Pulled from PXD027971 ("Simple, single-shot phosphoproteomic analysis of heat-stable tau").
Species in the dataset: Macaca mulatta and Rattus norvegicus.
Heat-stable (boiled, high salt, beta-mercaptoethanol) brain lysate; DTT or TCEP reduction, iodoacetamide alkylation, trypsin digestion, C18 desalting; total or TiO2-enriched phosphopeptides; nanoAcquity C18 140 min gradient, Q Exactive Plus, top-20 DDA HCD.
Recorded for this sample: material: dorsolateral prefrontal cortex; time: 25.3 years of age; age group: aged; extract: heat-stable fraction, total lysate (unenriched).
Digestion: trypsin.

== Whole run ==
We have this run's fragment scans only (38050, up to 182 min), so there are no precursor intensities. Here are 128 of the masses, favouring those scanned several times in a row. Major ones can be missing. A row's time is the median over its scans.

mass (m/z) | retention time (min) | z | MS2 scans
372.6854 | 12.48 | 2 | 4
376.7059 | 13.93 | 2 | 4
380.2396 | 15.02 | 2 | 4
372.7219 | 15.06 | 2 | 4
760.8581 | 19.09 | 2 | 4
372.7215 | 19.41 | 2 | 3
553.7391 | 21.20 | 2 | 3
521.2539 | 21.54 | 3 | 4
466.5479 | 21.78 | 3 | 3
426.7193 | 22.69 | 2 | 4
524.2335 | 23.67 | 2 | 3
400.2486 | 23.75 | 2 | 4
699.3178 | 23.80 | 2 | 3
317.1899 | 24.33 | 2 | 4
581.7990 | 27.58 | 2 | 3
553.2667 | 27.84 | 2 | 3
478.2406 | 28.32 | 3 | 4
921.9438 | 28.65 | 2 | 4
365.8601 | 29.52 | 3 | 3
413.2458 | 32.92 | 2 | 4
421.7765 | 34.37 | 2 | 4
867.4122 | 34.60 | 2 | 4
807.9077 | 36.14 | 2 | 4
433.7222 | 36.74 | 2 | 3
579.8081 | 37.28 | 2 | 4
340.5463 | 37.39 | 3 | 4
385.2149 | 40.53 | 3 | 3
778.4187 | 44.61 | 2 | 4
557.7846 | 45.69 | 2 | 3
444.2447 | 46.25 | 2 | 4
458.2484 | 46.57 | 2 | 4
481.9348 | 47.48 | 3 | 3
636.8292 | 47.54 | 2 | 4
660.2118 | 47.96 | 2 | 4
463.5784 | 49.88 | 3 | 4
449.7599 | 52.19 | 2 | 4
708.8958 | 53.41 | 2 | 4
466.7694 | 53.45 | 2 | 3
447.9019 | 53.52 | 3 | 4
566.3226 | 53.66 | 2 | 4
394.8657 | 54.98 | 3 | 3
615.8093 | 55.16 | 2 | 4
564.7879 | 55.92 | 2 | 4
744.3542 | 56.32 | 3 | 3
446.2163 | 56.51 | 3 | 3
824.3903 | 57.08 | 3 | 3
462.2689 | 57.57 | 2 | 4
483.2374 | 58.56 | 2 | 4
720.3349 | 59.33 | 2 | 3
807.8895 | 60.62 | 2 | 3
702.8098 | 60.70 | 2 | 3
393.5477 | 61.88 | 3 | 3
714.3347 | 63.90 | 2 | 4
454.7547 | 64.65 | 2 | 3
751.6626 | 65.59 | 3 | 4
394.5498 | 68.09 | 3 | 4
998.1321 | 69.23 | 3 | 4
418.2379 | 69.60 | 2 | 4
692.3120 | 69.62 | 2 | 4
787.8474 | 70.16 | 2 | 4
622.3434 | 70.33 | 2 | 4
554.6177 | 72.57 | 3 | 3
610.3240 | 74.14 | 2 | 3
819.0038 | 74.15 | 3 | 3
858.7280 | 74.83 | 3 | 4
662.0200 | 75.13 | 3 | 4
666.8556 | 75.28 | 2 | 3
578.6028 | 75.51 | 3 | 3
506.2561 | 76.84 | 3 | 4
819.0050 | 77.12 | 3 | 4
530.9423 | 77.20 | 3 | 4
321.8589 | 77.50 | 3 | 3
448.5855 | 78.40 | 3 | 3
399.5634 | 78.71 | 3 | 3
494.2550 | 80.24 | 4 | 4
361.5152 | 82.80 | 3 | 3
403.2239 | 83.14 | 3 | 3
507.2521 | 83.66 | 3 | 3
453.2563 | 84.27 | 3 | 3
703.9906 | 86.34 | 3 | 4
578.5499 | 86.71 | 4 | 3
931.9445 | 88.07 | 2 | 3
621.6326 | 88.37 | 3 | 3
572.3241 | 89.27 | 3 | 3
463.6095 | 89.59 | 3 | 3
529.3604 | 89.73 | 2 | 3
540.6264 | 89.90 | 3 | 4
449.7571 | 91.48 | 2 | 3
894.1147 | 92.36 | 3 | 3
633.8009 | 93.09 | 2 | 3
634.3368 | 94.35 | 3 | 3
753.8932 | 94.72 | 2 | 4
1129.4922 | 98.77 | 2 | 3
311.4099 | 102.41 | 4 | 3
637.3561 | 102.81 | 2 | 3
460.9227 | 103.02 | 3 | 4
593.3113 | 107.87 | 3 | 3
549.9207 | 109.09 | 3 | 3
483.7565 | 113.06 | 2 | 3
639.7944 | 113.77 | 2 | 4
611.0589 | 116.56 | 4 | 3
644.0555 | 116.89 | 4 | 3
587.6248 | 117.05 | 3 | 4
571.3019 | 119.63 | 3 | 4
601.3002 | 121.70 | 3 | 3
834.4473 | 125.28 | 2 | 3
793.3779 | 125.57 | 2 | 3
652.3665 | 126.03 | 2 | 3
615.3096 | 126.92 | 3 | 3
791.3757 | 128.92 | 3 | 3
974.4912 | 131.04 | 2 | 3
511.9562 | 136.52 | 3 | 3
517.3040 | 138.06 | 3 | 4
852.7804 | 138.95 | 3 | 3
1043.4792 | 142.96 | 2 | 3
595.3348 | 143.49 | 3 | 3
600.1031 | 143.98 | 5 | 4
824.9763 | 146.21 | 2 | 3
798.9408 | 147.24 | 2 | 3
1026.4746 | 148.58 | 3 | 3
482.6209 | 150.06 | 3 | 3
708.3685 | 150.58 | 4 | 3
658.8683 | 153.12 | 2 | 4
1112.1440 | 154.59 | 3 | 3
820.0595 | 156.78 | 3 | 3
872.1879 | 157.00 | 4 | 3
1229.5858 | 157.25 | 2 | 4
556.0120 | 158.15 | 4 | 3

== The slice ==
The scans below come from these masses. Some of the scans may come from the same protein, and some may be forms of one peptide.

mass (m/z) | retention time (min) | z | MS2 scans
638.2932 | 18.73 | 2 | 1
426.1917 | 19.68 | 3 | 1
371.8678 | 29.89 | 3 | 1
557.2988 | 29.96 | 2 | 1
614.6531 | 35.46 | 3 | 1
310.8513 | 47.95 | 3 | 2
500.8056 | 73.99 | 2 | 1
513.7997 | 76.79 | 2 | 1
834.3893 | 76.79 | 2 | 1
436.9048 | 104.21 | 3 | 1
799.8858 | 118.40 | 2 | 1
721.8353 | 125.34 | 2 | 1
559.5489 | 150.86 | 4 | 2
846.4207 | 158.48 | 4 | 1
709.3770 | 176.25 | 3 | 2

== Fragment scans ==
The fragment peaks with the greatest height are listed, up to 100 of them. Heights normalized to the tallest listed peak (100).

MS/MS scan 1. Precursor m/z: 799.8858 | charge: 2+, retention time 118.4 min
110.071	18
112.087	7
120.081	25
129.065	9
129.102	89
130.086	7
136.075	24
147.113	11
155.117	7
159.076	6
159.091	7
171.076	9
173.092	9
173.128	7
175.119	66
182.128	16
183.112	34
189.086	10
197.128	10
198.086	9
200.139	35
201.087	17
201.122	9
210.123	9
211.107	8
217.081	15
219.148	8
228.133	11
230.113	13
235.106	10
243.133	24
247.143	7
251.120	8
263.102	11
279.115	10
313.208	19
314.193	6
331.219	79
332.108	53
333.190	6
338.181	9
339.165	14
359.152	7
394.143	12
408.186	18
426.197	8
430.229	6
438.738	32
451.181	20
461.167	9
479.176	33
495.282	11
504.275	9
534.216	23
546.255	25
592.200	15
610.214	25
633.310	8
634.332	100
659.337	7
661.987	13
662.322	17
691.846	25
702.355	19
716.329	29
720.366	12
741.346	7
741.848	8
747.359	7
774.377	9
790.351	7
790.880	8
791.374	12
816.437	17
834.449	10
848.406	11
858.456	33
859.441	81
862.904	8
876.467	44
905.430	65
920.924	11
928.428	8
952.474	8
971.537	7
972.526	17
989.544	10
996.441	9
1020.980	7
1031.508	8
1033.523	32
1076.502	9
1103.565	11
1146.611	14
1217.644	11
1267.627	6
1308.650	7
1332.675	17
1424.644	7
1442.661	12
Candidates, best first: {"SEDFMLPAYVDRR": "confident"}
From: Cytochrome c oxidase subunit 4 (COX4I1, F7HCZ5)
Labelled peaks:
- y(10) 2+, 634.33
- y(7)-NH3, 859.44
- y(2), 331.22
- y(1), 175.12
- b(3), 332.11
- y(7), 876.47
- y(7)-H2O, 858.46
- b(4), 479.18
- y(7) 2+, 438.74
- internal PAYVD, 546.26
- imm. F, 120.08
- y(11) 2+, 691.85
- b(5), 610.21
- imm. Y, 136.08
- a(4), 451.18
- internal PAYVDR, 702.36
- y(2)-H2O, 313.21
- y(8)-NH3, 972.53
- b(5)-H2O, 592.20
- b(2), 217.08
- internal DFM, 394.14
- parent-NH3 2+, 791.37
- internal DF, 263.10
- y(8) 2+, 495.28
- y(9)-NH3, 1103.57
- a(2), 189.09
- y(8), 989.54
- internal AY, 235.11
- internal FM, 279.12
- b(4)-H2O, 461.17
- parent-H2O 2+, 790.88
- internal FM-CO, 251.12
- imm. R-NH3, 112.09
- y(12)-H2O 2+, 747.36
- b(12), 1424.64
- y(8)-H2O, 971.54
- y(2)-NH3, 314.19

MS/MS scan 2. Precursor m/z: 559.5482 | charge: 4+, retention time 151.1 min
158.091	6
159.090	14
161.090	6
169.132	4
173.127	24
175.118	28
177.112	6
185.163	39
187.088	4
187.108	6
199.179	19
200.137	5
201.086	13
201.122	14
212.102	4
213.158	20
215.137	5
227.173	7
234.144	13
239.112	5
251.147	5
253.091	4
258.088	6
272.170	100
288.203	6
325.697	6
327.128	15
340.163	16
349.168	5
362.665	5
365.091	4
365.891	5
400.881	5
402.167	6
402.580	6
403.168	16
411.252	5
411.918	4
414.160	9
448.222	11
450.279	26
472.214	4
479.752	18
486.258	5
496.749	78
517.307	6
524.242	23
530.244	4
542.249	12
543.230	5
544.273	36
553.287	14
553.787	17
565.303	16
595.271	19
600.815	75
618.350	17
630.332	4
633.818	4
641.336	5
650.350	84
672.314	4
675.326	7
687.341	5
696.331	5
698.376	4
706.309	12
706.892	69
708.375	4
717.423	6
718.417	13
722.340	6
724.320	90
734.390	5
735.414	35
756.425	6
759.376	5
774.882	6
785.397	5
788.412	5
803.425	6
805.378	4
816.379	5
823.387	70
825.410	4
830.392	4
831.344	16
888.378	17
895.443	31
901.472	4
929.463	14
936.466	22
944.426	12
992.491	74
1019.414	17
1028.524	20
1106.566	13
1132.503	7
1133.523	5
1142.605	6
Candidates, best first: {"THDGLAEVLVLESGRKEEPR": "confident"}
From: APC membrane recruitment protein 2 (AMER2, F7HQM9)
Labelled peaks:
- y(2), 272.17
- b(7), 724.32
- y(11) 2+, 650.35
- y(10) 2+, 600.82
- b(8), 823.39
- y(12) 2+, 706.89
- internal VL-CO, 185.16
- y(9) 2+, 544.27
- y(1), 175.12
- b(5), 524.24
- b(9), 936.47
- internal VL, 213.16
- y(8) 2+, 479.75
- internal AE, 201.09
- b(7)-H2O, 706.31
- y(1)-NH3, 158.09
- y(13) 2+, 756.43
- a(7), 696.33
- b(2), 239.11
- b(7) 2+, 362.67
- y(10) 3+, 400.88
- internal HD, 253.09
- b(12)-H2O 2+, 630.33
- y(12)-NH3 2+, 698.38
- b(8)-H2O, 805.38

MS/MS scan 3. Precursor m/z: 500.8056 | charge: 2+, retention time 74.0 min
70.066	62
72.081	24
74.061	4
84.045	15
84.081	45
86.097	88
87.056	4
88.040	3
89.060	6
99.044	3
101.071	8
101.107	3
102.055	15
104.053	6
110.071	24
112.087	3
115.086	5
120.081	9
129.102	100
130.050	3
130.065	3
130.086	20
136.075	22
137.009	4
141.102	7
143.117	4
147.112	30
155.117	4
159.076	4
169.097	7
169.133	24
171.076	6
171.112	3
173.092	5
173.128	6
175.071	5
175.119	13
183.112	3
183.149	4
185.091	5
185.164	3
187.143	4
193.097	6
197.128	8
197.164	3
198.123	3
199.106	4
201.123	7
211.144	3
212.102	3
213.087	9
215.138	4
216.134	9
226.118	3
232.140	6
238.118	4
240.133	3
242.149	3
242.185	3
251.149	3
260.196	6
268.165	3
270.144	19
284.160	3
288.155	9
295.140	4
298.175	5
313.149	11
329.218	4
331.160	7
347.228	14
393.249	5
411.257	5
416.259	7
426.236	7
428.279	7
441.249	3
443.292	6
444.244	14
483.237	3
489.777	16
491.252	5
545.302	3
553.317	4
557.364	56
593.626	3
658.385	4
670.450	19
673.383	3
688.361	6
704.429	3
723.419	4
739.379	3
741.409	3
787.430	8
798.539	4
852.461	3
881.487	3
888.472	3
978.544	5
Candidates, best first: {"DSKIPISIK": "confident"}
From: APC membrane recruitment protein 2 (AMER2, F7HQM9)
Labelled peaks:
- y(1)-H2O, 129.10
- imm. L/I, 86.10
- imm. P, 70.07
- y(5), 557.36
- imm. K-NH3, 84.08
- y(1), 147.11
- y(1)-NH3, 130.09
- y(6), 670.45
- y(3), 347.23
- b(4), 444.24
- b(3)-H2O, 313.15
- b(4)-H2O, 426.24
- b(3), 331.16
- y(8) 2+, 443.29
- y(2), 260.20
- internal PIS, 298.18
- a(2), 175.07
- internal IPIS, 411.26
- y(7), 798.54
- y(3)-H2O, 329.22
- b(7), 741.41
- y(2)-H2O, 242.19
- imm. K, 101.11
- a(1), 88.04

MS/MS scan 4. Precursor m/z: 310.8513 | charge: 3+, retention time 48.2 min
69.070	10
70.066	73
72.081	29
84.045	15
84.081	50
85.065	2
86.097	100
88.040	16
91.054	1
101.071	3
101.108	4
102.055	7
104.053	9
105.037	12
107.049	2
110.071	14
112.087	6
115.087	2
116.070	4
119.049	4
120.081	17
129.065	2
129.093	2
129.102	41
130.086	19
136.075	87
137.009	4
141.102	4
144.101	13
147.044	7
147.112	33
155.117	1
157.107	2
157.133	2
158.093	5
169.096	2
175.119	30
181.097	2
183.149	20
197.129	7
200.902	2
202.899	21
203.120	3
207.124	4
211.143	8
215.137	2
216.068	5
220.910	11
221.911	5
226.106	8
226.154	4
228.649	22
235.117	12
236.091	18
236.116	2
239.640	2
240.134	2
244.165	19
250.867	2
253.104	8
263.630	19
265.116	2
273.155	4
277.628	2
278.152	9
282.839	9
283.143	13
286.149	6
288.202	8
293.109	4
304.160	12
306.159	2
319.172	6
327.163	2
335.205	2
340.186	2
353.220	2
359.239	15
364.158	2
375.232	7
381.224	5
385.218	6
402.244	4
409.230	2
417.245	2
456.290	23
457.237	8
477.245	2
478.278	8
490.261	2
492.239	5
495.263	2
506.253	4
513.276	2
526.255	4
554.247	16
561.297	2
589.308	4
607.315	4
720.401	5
Candidates, best first: {"IPIEPHPK": "confident"}
From: APC membrane recruitment protein 2 (AMER2, F7HQM9)
Labelled peaks:
- imm. L/I, 86.10
- imm. P, 70.07
- imm. K-NH3, 84.08
- y(1)-H2O, 129.10
- y(1), 147.11
- a(2), 183.15
- y(1)-NH3, 130.09
- y(2), 244.17
- imm. E-H2O, 84.05
- imm. H, 110.07
- y(5) 2+, 304.16
- y(4), 478.28
- b(2), 211.14
- imm. E, 102.06
- y(3), 381.22
- y(6), 720.40
- y(2)-H2O, 226.15
- y(5), 607.32
- imm. K, 101.11
- y(7) 3+, 273.16
- y(5)-H2O, 589.31
- y(7) 2+, 409.23
- internal EPH, 364.16
- internal IEPH, 477.25
- y(4) 2+, 239.64
- internal PIE, 340.19

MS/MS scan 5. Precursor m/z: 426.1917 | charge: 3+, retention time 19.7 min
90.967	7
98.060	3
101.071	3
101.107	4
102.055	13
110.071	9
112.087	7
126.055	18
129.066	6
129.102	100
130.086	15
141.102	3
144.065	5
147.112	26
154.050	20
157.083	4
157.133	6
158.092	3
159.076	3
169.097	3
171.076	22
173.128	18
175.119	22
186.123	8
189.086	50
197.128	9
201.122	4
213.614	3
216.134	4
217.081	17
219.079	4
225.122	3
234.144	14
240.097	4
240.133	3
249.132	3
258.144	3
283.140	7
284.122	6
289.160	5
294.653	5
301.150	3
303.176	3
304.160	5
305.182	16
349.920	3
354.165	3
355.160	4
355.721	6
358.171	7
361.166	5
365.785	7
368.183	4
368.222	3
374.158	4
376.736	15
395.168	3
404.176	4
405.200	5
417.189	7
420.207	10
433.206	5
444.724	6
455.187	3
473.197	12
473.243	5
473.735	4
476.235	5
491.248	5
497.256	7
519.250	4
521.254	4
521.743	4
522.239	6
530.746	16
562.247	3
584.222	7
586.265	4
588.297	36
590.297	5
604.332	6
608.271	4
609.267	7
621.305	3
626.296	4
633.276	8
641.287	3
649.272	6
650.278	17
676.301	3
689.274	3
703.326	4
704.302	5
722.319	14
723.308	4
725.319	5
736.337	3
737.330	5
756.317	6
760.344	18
Candidates, best first: {"SEN(+0.98)GKGDPADASK": "confident"}
From: APC membrane recruitment protein 2 (AMER2, F7HQM9)
Labelled peaks:
- y(1)-H2O, 129.10
- a(2), 189.09
- y(6), 588.30
- y(1), 147.11
- y(8), 760.34
- b(2), 217.08
- y(3), 305.18
- y(11) 2+, 530.75
- y(1)-NH3, 130.09
- y(2), 234.14
- imm. E, 102.06
- y(4), 420.21
- internal N(+0.98)GKG, 358.17
- y(11)-NH3 2+, 522.24
- internal DPA, 284.12
- y(9) 2+, 444.72
- y(6) 2+, 294.65
- y(5), 491.25
- y(2)-H2O, 216.13
- internal PADA, 355.16
- imm. K, 101.11
- y(11)-H2O 2+, 521.74
- y(7), 703.33
- y(12)-H2O 2+, 586.27
- internal N(+0.98)GK, 301.15
- y(11) 3+, 354.17
- b(7), 689.27

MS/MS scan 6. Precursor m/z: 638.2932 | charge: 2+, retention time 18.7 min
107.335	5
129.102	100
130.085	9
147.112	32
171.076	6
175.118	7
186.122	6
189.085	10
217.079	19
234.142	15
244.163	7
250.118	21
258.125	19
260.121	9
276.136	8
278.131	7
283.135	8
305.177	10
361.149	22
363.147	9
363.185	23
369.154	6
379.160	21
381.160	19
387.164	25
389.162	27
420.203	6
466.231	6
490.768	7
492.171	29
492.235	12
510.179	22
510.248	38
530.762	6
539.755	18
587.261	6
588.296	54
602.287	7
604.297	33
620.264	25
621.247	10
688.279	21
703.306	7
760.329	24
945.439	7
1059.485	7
Compared with scan 5, the neutral mass is about 0.98 Da lighter. The peaks in common include that scan's b(2), y(1), y(2), y(3), y(4), y(6) and y(8). Moved by the same mass: scan 5's b(7) to 688.28.
Candidates, best first: {"SENGKGDPADASK": "confident"}
From: APC membrane recruitment protein 2 (AMER2, F7HQM9)
Labelled peaks:
- y(1)-H2O, 129.10
- y(6), 588.30
- y(1), 147.11
- y(8), 760.33
- b(7), 688.28
- b(2), 217.08
- y(2), 234.14
- y(3), 305.18
- a(2), 189.09
- y(1)-NH3, 130.09
- y(11), 1059.49
- y(4), 420.20

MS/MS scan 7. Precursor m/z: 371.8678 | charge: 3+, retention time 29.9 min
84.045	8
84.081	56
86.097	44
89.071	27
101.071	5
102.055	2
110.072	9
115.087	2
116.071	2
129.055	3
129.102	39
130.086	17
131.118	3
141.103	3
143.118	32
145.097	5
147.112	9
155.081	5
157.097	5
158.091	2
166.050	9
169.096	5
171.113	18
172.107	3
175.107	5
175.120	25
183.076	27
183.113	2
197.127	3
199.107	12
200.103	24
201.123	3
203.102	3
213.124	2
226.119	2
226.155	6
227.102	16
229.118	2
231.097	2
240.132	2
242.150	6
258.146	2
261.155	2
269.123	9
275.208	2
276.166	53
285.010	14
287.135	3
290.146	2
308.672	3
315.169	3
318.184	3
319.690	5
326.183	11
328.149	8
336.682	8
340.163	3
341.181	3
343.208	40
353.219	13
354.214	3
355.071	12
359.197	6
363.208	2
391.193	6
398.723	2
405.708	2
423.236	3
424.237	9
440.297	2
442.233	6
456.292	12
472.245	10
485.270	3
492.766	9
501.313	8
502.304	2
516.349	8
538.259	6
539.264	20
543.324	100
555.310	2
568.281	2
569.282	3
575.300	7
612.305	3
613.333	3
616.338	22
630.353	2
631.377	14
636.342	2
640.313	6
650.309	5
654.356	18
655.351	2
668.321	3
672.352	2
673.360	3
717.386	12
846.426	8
Candidates, best first: {"VAPETPKDTR": "confident"}
From: APC membrane recruitment protein 2 (AMER2, F7HQM9)
Labelled peaks:
- imm. K-NH3, 84.08
- y(2), 276.17
- a(2), 143.12
- y(1), 175.12
- y(5), 616.34
- b(2), 171.11
- y(6), 717.39
- y(8) 2+, 472.25
- y(7), 846.43
- imm. E-H2O, 84.05
- y(3), 391.19
- y(6) 2+, 359.20
- y(5) 2+, 308.67
- y(1)-NH3, 158.09
- imm. E, 102.06

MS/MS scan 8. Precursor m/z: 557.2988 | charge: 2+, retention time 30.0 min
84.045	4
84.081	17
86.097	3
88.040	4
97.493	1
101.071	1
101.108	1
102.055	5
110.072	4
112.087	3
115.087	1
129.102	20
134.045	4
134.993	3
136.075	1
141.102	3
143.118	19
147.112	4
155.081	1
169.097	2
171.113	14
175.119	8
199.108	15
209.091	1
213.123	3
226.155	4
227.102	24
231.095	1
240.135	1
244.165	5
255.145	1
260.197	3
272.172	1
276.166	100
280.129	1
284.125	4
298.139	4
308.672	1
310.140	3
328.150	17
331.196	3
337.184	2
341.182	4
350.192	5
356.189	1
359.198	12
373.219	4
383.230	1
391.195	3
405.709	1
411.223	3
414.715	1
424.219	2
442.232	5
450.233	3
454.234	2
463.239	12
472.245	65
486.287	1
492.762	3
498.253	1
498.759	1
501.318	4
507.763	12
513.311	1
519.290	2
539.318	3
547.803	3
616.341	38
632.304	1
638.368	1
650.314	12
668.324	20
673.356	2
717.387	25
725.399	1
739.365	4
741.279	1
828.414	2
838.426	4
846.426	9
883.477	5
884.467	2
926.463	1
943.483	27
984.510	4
The same neutral mass as scan 7, at another charge and at about the same time. The peaks in common include scan 7's y(2), y(3), y(5), y(5) 2+, y(6), y(6) 2+, y(7) and y(8) 2+.
Candidates, best first: {"VAPETPKDTR": "confident"}
From: APC membrane recruitment protein 2 (AMER2, F7HQM9)
Labelled peaks:
- y(2), 276.17
- y(8) 2+, 472.25
- y(5), 616.34
- y(8), 943.48
- y(6), 717.39
- internal PE, 227.10
- internal PETPKD, 668.32
- a(2), 143.12
- internal PET, 328.15
- imm. K-NH3, 84.08
- internal TP, 199.11
- b(2), 171.11
- y(8)-H2O 2+, 463.24
- y(6) 2+, 359.20
- y(9) 2+, 507.76
- y(7), 846.43
- y(1), 175.12
- imm. E, 102.06
- y(6)-H2O 2+, 350.19
- internal TPKD, 442.23
- imm. D, 88.04
- internal PK, 226.16
- imm. E-H2O, 84.05
- internal APE, 298.14
- internal PKD, 341.18
- b(8), 838.43
- internal PET-H2O, 310.14
- internal AP-CO, 141.10
- imm. R-NH3, 112.09
- y(3), 391.20
- internal AP, 169.10
- y(4), 519.29
- y(7)-H2O, 828.41
- y(9)-H2O 2+, 498.76
- internal PE-H2O, 209.09
- y(8)-NH3, 926.46
- b(5), 498.25
- y(7)-H2O 2+, 414.72
- y(5) 2+, 308.67
- imm. K, 101.11
- internal ET, 231.10
- internal APE-H2O, 280.13

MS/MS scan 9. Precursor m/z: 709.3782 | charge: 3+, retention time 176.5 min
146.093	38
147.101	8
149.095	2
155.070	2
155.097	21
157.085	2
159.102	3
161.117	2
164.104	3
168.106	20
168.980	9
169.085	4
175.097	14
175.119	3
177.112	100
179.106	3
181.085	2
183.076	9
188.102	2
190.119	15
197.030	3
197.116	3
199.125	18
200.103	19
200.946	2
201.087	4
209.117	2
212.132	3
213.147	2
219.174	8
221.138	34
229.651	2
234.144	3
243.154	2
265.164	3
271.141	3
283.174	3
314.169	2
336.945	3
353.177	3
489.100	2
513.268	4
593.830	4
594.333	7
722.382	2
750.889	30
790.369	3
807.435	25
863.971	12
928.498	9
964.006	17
Candidates, best first: {"AQAELLGAADEATRAEIQIR": "probable"}
From: ATP synthase F(1) complex subunit delta, mitochondrial (STK11, F7ERL9)
Labelled peaks:
- y(14) 2+, 750.89
- y(15) 2+, 807.44
- b(2), 200.10
- y(16) 2+, 863.97
- b(2)-NH3, 183.08
- y(17) 2+, 928.50
- b(5), 513.27
- y(10) 2+, 593.83
- y(1), 175.12
- b(3), 271.14
- internal AEL, 314.17
- y(13) 2+, 722.38

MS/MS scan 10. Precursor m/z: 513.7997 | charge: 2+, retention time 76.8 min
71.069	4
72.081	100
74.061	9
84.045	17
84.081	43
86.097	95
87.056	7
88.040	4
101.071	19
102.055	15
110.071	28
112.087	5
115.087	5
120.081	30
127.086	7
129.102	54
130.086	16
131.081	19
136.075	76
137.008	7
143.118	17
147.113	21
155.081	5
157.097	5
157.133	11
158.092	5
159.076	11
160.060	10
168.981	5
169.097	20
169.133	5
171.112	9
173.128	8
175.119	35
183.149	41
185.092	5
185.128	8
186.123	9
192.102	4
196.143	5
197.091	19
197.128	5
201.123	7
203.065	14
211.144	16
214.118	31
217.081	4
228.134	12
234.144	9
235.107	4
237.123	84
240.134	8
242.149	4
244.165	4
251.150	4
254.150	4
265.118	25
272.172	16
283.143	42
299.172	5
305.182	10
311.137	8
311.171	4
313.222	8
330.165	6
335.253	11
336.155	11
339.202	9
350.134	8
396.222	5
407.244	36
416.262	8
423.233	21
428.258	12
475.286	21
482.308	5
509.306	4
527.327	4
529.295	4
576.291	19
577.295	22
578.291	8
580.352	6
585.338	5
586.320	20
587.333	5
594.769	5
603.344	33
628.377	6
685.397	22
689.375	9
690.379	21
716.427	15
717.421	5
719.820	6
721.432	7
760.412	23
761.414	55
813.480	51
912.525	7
Candidates, best first: {"VNPIQGLASK": "probable"}
From: Cytochrome c oxidase subunit 4 (COX4I1, F7HCZ5)
Labelled peaks:
- imm. V, 72.08
- imm. L/I, 86.10
- y(1)-H2O, 129.10
- y(8), 813.48
- imm. K-NH3, 84.08
- y(8) 2+, 407.24
- y(6), 603.34
- b(2), 214.12
- y(1), 147.11
- y(5), 475.29
- y(6)-NH3, 586.32
- imm. Q, 101.07
- b(2)-NH3, 197.09
- imm. Q-NH3, 84.05
- y(1)-NH3, 130.09
- y(7), 716.43
- y(3), 305.18
- a(2), 186.12
- internal PIQ, 339.20
- y(2), 234.14
- imm. N, 87.06
- y(6)-H2O, 585.34
- internal IQG, 299.17
- internal PIQG, 396.22
- internal GLA, 242.15
- internal PIQGL, 509.31
- b(3), 311.17

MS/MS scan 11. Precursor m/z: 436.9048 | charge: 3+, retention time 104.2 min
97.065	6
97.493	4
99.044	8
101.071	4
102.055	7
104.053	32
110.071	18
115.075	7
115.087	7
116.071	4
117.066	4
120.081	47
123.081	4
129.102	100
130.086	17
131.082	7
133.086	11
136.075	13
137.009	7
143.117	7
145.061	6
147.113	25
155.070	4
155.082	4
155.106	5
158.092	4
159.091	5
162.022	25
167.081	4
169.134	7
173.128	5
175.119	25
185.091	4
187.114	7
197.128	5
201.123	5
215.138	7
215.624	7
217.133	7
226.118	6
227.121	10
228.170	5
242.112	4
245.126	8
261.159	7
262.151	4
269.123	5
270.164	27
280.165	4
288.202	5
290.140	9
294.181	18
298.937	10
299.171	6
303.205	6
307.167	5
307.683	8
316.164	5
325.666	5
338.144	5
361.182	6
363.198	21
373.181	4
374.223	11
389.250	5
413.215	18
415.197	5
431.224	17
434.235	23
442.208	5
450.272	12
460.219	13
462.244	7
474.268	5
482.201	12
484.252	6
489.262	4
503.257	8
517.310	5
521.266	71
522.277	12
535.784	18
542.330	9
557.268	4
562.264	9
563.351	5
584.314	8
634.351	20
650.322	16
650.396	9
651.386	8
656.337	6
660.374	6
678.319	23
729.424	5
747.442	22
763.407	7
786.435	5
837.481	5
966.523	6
Candidates, best first: {"KSGGTMPSIFGVK": "confident"}
From: APC membrane recruitment protein 2 (AMER2, F7HQM9)
Labelled peaks:
- y(1)-H2O, 129.10
- imm. F, 120.08
- imm. M, 104.05
- y(1), 147.11
- y(7), 747.44
- b(5)-H2O, 413.22
- b(5), 431.22
- y(1)-NH3, 130.09
- y(4), 450.27
- y(7) 2+, 374.22
- y(6), 650.40
- b(6), 562.26
- y(3), 303.21
- y(7)-H2O, 729.42
- y(2)-H2O, 228.17
- y(5), 563.35

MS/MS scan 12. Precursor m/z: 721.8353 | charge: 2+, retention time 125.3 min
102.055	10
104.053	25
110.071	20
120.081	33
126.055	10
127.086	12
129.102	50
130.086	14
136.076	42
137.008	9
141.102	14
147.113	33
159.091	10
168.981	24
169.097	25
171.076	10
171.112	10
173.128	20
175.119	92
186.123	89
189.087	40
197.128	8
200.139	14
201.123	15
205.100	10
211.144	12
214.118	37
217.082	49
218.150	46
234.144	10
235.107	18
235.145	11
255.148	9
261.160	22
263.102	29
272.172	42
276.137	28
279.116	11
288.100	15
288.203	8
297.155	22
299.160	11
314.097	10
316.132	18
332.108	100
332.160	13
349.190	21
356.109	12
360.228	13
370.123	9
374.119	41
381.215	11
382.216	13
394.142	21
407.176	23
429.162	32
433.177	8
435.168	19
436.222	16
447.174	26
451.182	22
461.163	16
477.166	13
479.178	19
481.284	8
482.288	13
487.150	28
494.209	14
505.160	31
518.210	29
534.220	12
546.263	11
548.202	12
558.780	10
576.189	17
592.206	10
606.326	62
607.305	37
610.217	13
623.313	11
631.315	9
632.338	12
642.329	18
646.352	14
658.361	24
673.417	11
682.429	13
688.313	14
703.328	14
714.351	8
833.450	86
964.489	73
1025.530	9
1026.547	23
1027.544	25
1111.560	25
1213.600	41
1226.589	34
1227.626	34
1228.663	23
Against scan 1, the neutral mass is about 156.10 Da lighter. The peaks in common include that scan's b(2), b(3), b(4), b(5) and y(1). Moved by the same mass: scan 1's y(8) to 833.45 (y(7) here).
Candidates, best first: {"SEDFMLPAYVDR": "confident"}
From: Cytochrome c oxidase subunit 4 (COX4I1, F7HCZ5)
Labelled peaks:
- b(3), 332.11
- y(1), 175.12
- y(7), 833.45
- y(8), 964.49
- b(2), 217.08
- imm. Y, 136.08
- a(2), 189.09
- y(10), 1226.59
- imm. F, 120.08
- imm. M, 104.05
- y(9), 1111.56
- a(4), 451.18
- internal DFM, 394.14
- b(4), 479.18
- b(4)-H2O, 461.16
- b(5), 610.22
- internal PAY, 332.16
- y(5), 623.31
- b(3)-H2O, 314.10
- b(5)-H2O, 592.21
- imm. E, 102.06

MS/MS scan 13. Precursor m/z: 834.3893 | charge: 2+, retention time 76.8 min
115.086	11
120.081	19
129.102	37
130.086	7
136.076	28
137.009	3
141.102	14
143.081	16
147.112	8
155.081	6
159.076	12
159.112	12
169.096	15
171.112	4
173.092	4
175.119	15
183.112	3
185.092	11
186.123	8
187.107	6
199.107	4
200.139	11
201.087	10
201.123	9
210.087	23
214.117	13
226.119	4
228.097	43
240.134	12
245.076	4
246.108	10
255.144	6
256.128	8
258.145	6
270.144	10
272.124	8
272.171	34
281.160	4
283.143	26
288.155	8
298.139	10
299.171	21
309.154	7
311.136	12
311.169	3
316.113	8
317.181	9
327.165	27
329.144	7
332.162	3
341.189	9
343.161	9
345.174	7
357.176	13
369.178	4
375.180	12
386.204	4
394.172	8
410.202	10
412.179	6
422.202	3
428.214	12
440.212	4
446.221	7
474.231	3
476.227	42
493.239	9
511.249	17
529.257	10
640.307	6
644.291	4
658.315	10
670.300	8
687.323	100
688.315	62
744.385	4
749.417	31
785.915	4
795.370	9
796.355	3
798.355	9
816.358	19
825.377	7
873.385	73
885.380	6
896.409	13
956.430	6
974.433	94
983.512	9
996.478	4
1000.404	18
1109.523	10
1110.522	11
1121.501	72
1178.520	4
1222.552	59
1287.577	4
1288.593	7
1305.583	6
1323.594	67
Candidates, best first: unassigned

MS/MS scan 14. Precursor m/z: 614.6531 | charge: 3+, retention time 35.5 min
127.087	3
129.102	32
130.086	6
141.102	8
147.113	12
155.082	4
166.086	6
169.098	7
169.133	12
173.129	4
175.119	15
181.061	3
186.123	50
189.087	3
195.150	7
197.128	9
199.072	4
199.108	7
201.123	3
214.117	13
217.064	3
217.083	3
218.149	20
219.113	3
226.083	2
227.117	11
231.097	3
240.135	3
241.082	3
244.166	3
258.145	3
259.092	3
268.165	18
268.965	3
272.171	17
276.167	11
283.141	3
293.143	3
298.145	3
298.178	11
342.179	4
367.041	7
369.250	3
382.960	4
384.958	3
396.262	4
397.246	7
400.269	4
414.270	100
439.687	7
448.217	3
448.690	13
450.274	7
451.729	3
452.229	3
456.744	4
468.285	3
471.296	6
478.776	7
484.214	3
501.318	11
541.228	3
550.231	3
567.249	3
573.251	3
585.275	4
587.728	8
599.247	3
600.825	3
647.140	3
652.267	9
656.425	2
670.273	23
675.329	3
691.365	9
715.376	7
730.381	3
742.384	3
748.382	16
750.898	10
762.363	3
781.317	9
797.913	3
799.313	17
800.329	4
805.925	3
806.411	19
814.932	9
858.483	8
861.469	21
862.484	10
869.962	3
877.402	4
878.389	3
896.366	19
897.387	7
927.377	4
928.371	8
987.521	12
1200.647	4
Candidates, best first: {"NVQATQNVESDQKKPR": "confident"}
From: Protein phosphatase 1 regulatory subunit 17 (PPP1R17, G7MLJ2)
Labelled peaks:
- a(2), 186.12
- y(14)-NH3 2+, 806.41
- y(2), 272.17
- y(1), 175.12
- b(2), 214.12
- y(8), 987.52
- y(13) 2+, 750.90
- y(14) 2+, 814.93
- y(7), 858.48
- y(12) 2+, 715.38
- y(10), 1200.65
- y(3), 400.27
- b(3), 342.18
- y(13)-NH3 2+, 742.38
- y(10) 2+, 600.83
- y(14)-H2O 2+, 805.93
- y(5), 656.43

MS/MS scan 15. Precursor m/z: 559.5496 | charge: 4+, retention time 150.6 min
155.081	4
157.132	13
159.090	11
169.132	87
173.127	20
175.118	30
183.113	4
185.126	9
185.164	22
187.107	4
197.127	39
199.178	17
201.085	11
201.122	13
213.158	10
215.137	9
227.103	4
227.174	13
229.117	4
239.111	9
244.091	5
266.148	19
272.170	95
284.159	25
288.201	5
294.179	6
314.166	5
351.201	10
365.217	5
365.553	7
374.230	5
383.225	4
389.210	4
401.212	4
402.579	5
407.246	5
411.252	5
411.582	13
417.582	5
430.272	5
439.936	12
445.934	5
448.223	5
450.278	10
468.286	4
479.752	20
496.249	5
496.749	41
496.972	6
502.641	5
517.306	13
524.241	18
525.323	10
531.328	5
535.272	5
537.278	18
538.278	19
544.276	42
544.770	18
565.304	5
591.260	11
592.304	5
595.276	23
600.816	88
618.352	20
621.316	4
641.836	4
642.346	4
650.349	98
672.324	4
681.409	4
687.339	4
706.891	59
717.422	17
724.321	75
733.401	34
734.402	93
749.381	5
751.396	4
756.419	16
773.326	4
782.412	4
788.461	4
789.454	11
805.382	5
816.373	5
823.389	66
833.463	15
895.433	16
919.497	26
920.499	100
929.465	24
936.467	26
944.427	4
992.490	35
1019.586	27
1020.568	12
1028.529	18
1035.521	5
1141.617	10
Same precursor as scan 2. Recurring here: scan 2's y(1), y(2), y(8) 2+, y(9) 2+, y(10) 2+, y(11) 2+, y(12) 2+ and y(13) 2+.
Candidates, best first: {"THDGLAEVLVLESGRKEEPR": "confident"}
From: APC membrane recruitment protein 2 (AMER2, F7HQM9)
Labelled peaks:
- y(11) 2+, 650.35
- y(2), 272.17
- y(10) 2+, 600.82
- b(7), 724.32
- b(8), 823.39
- y(12) 2+, 706.89
- y(9) 2+, 544.28
- y(1), 175.12
- b(9), 936.47
- b(6), 595.28
- y(8) 2+, 479.75
- b(5), 524.24
- y(13) 2+, 756.42
- b(2), 239.11
- b(8)-H2O, 805.38
- a(5), 496.25
- y(10)-NH3 2+, 592.30
- y(9)-H2O 2+, 535.27
- internal LAE, 314.17
- y(3), 401.21
- y(11)-NH3 2+, 641.84

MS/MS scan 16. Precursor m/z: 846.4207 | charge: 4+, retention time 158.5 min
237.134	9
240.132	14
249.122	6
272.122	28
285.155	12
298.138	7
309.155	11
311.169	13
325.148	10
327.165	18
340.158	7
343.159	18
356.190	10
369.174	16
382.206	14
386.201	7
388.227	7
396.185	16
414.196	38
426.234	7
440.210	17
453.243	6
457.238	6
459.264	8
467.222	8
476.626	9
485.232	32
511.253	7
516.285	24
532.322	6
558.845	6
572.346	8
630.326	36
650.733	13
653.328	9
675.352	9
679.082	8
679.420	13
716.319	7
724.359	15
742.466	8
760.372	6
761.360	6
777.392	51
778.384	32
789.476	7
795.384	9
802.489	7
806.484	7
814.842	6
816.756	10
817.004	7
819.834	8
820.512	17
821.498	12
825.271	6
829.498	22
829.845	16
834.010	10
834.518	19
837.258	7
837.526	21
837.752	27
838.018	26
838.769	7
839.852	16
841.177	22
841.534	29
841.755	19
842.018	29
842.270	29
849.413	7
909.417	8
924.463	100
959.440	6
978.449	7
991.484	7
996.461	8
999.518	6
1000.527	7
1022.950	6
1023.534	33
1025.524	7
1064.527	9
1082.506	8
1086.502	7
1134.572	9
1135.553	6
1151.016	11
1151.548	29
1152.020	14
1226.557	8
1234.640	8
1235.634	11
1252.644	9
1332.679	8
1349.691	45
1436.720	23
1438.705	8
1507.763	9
Candidates, best first: {"AEAAAAPAAAAGPNQMSFTFASPTQVFFNGANVR": "probable"}
From: ATP synthase F(1) complex subunit delta, mitochondrial (STK11, F7ERL9)
Labelled peaks:
- y(8), 924.46
- y(7), 777.39
- y(12), 1349.69
- b(5), 414.20
- y(6), 630.33
- y(9), 1023.53
- b(6), 485.23
- b(3), 272.12
- y(5), 516.29
- y(13), 1436.72
- internal PTQ, 327.17
- b(4), 343.16
- b(5)-H2O, 396.19
- b(9), 724.36
- internal PAAAA, 382.21
- internal AAP, 240.13
- internal AAAP, 311.17
- internal ANV, 285.16
- y(11)-H2O iso1, 1235.63
- internal PTQ-H2O, 309.16
- b(4)-H2O, 325.15
- y(14), 1507.76
- b(8), 653.33
- b(10), 795.38
- y(11), 1252.64
- y(12) 2+, 675.35
- y(10)-NH3, 1134.57
- y(12)-NH3, 1332.68
- y(11)-H2O, 1234.64
- y(4), 459.26
- b(6)-H2O, 467.22
- y(3), 388.23
- a(5), 386.20
- internal PTQV, 426.23
- internal PNQ, 340.16
- a(6), 457.24
- internal FT, 249.12
- y(7)-NH3, 760.37

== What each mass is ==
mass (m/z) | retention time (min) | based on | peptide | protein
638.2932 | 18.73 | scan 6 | SENGKGDPADASK | AMER2
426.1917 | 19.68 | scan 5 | SEN(+0.98)GKGDPADASK | AMER2
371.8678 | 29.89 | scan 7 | VAPETPKDTR | AMER2
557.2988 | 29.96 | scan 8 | VAPETPKDTR | AMER2
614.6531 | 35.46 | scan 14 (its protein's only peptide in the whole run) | NVQATQNVESDQKKPR | PPP1R17 (rests on one peptide)
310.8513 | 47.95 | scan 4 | IPIEPHPK | AMER2
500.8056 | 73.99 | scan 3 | DSKIPISIK | AMER2
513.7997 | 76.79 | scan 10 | VNPIQGLASK | COX4I1
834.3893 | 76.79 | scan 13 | unlabelled | -
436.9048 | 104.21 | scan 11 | KSGGTMPSIFGVK | AMER2
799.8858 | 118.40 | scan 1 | SEDFMLPAYVDRR | COX4I1
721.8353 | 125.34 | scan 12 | SEDFMLPAYVDR | COX4I1
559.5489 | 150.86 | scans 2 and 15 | THDGLAEVLVLESGRKEEPR | AMER2
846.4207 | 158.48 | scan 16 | AEAAAAPAAAAGPNQMSFTFASPTQVFFNGANVR | STK11
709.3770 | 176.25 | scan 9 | AQAELLGAADEATRAEIQIR | STK11

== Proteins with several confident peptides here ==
- Scans 1, 10 and 12: 3 peptides of Cytochrome c oxidase subunit 4 (COX4I1, F7HCZ5). These scans cover residues 30-42 and 150-159 of its 169 residues.
- Scans 2, 3, 4, 5, 6, 7, 8, 11 and 15: 6 peptides of APC membrane recruitment protein 2 (AMER2, F7HQM9). These scans cover residues 73-85, 103-122, 171-183, 347-356, 375-382 and 484-492 of its 550 residues.
- Scans 9 and 16: 2 peptides of ATP synthase F(1) complex subunit delta, mitochondrial (STK11, F7ERL9). These scans cover residues 23-56 and 137-156 of its 168 residues.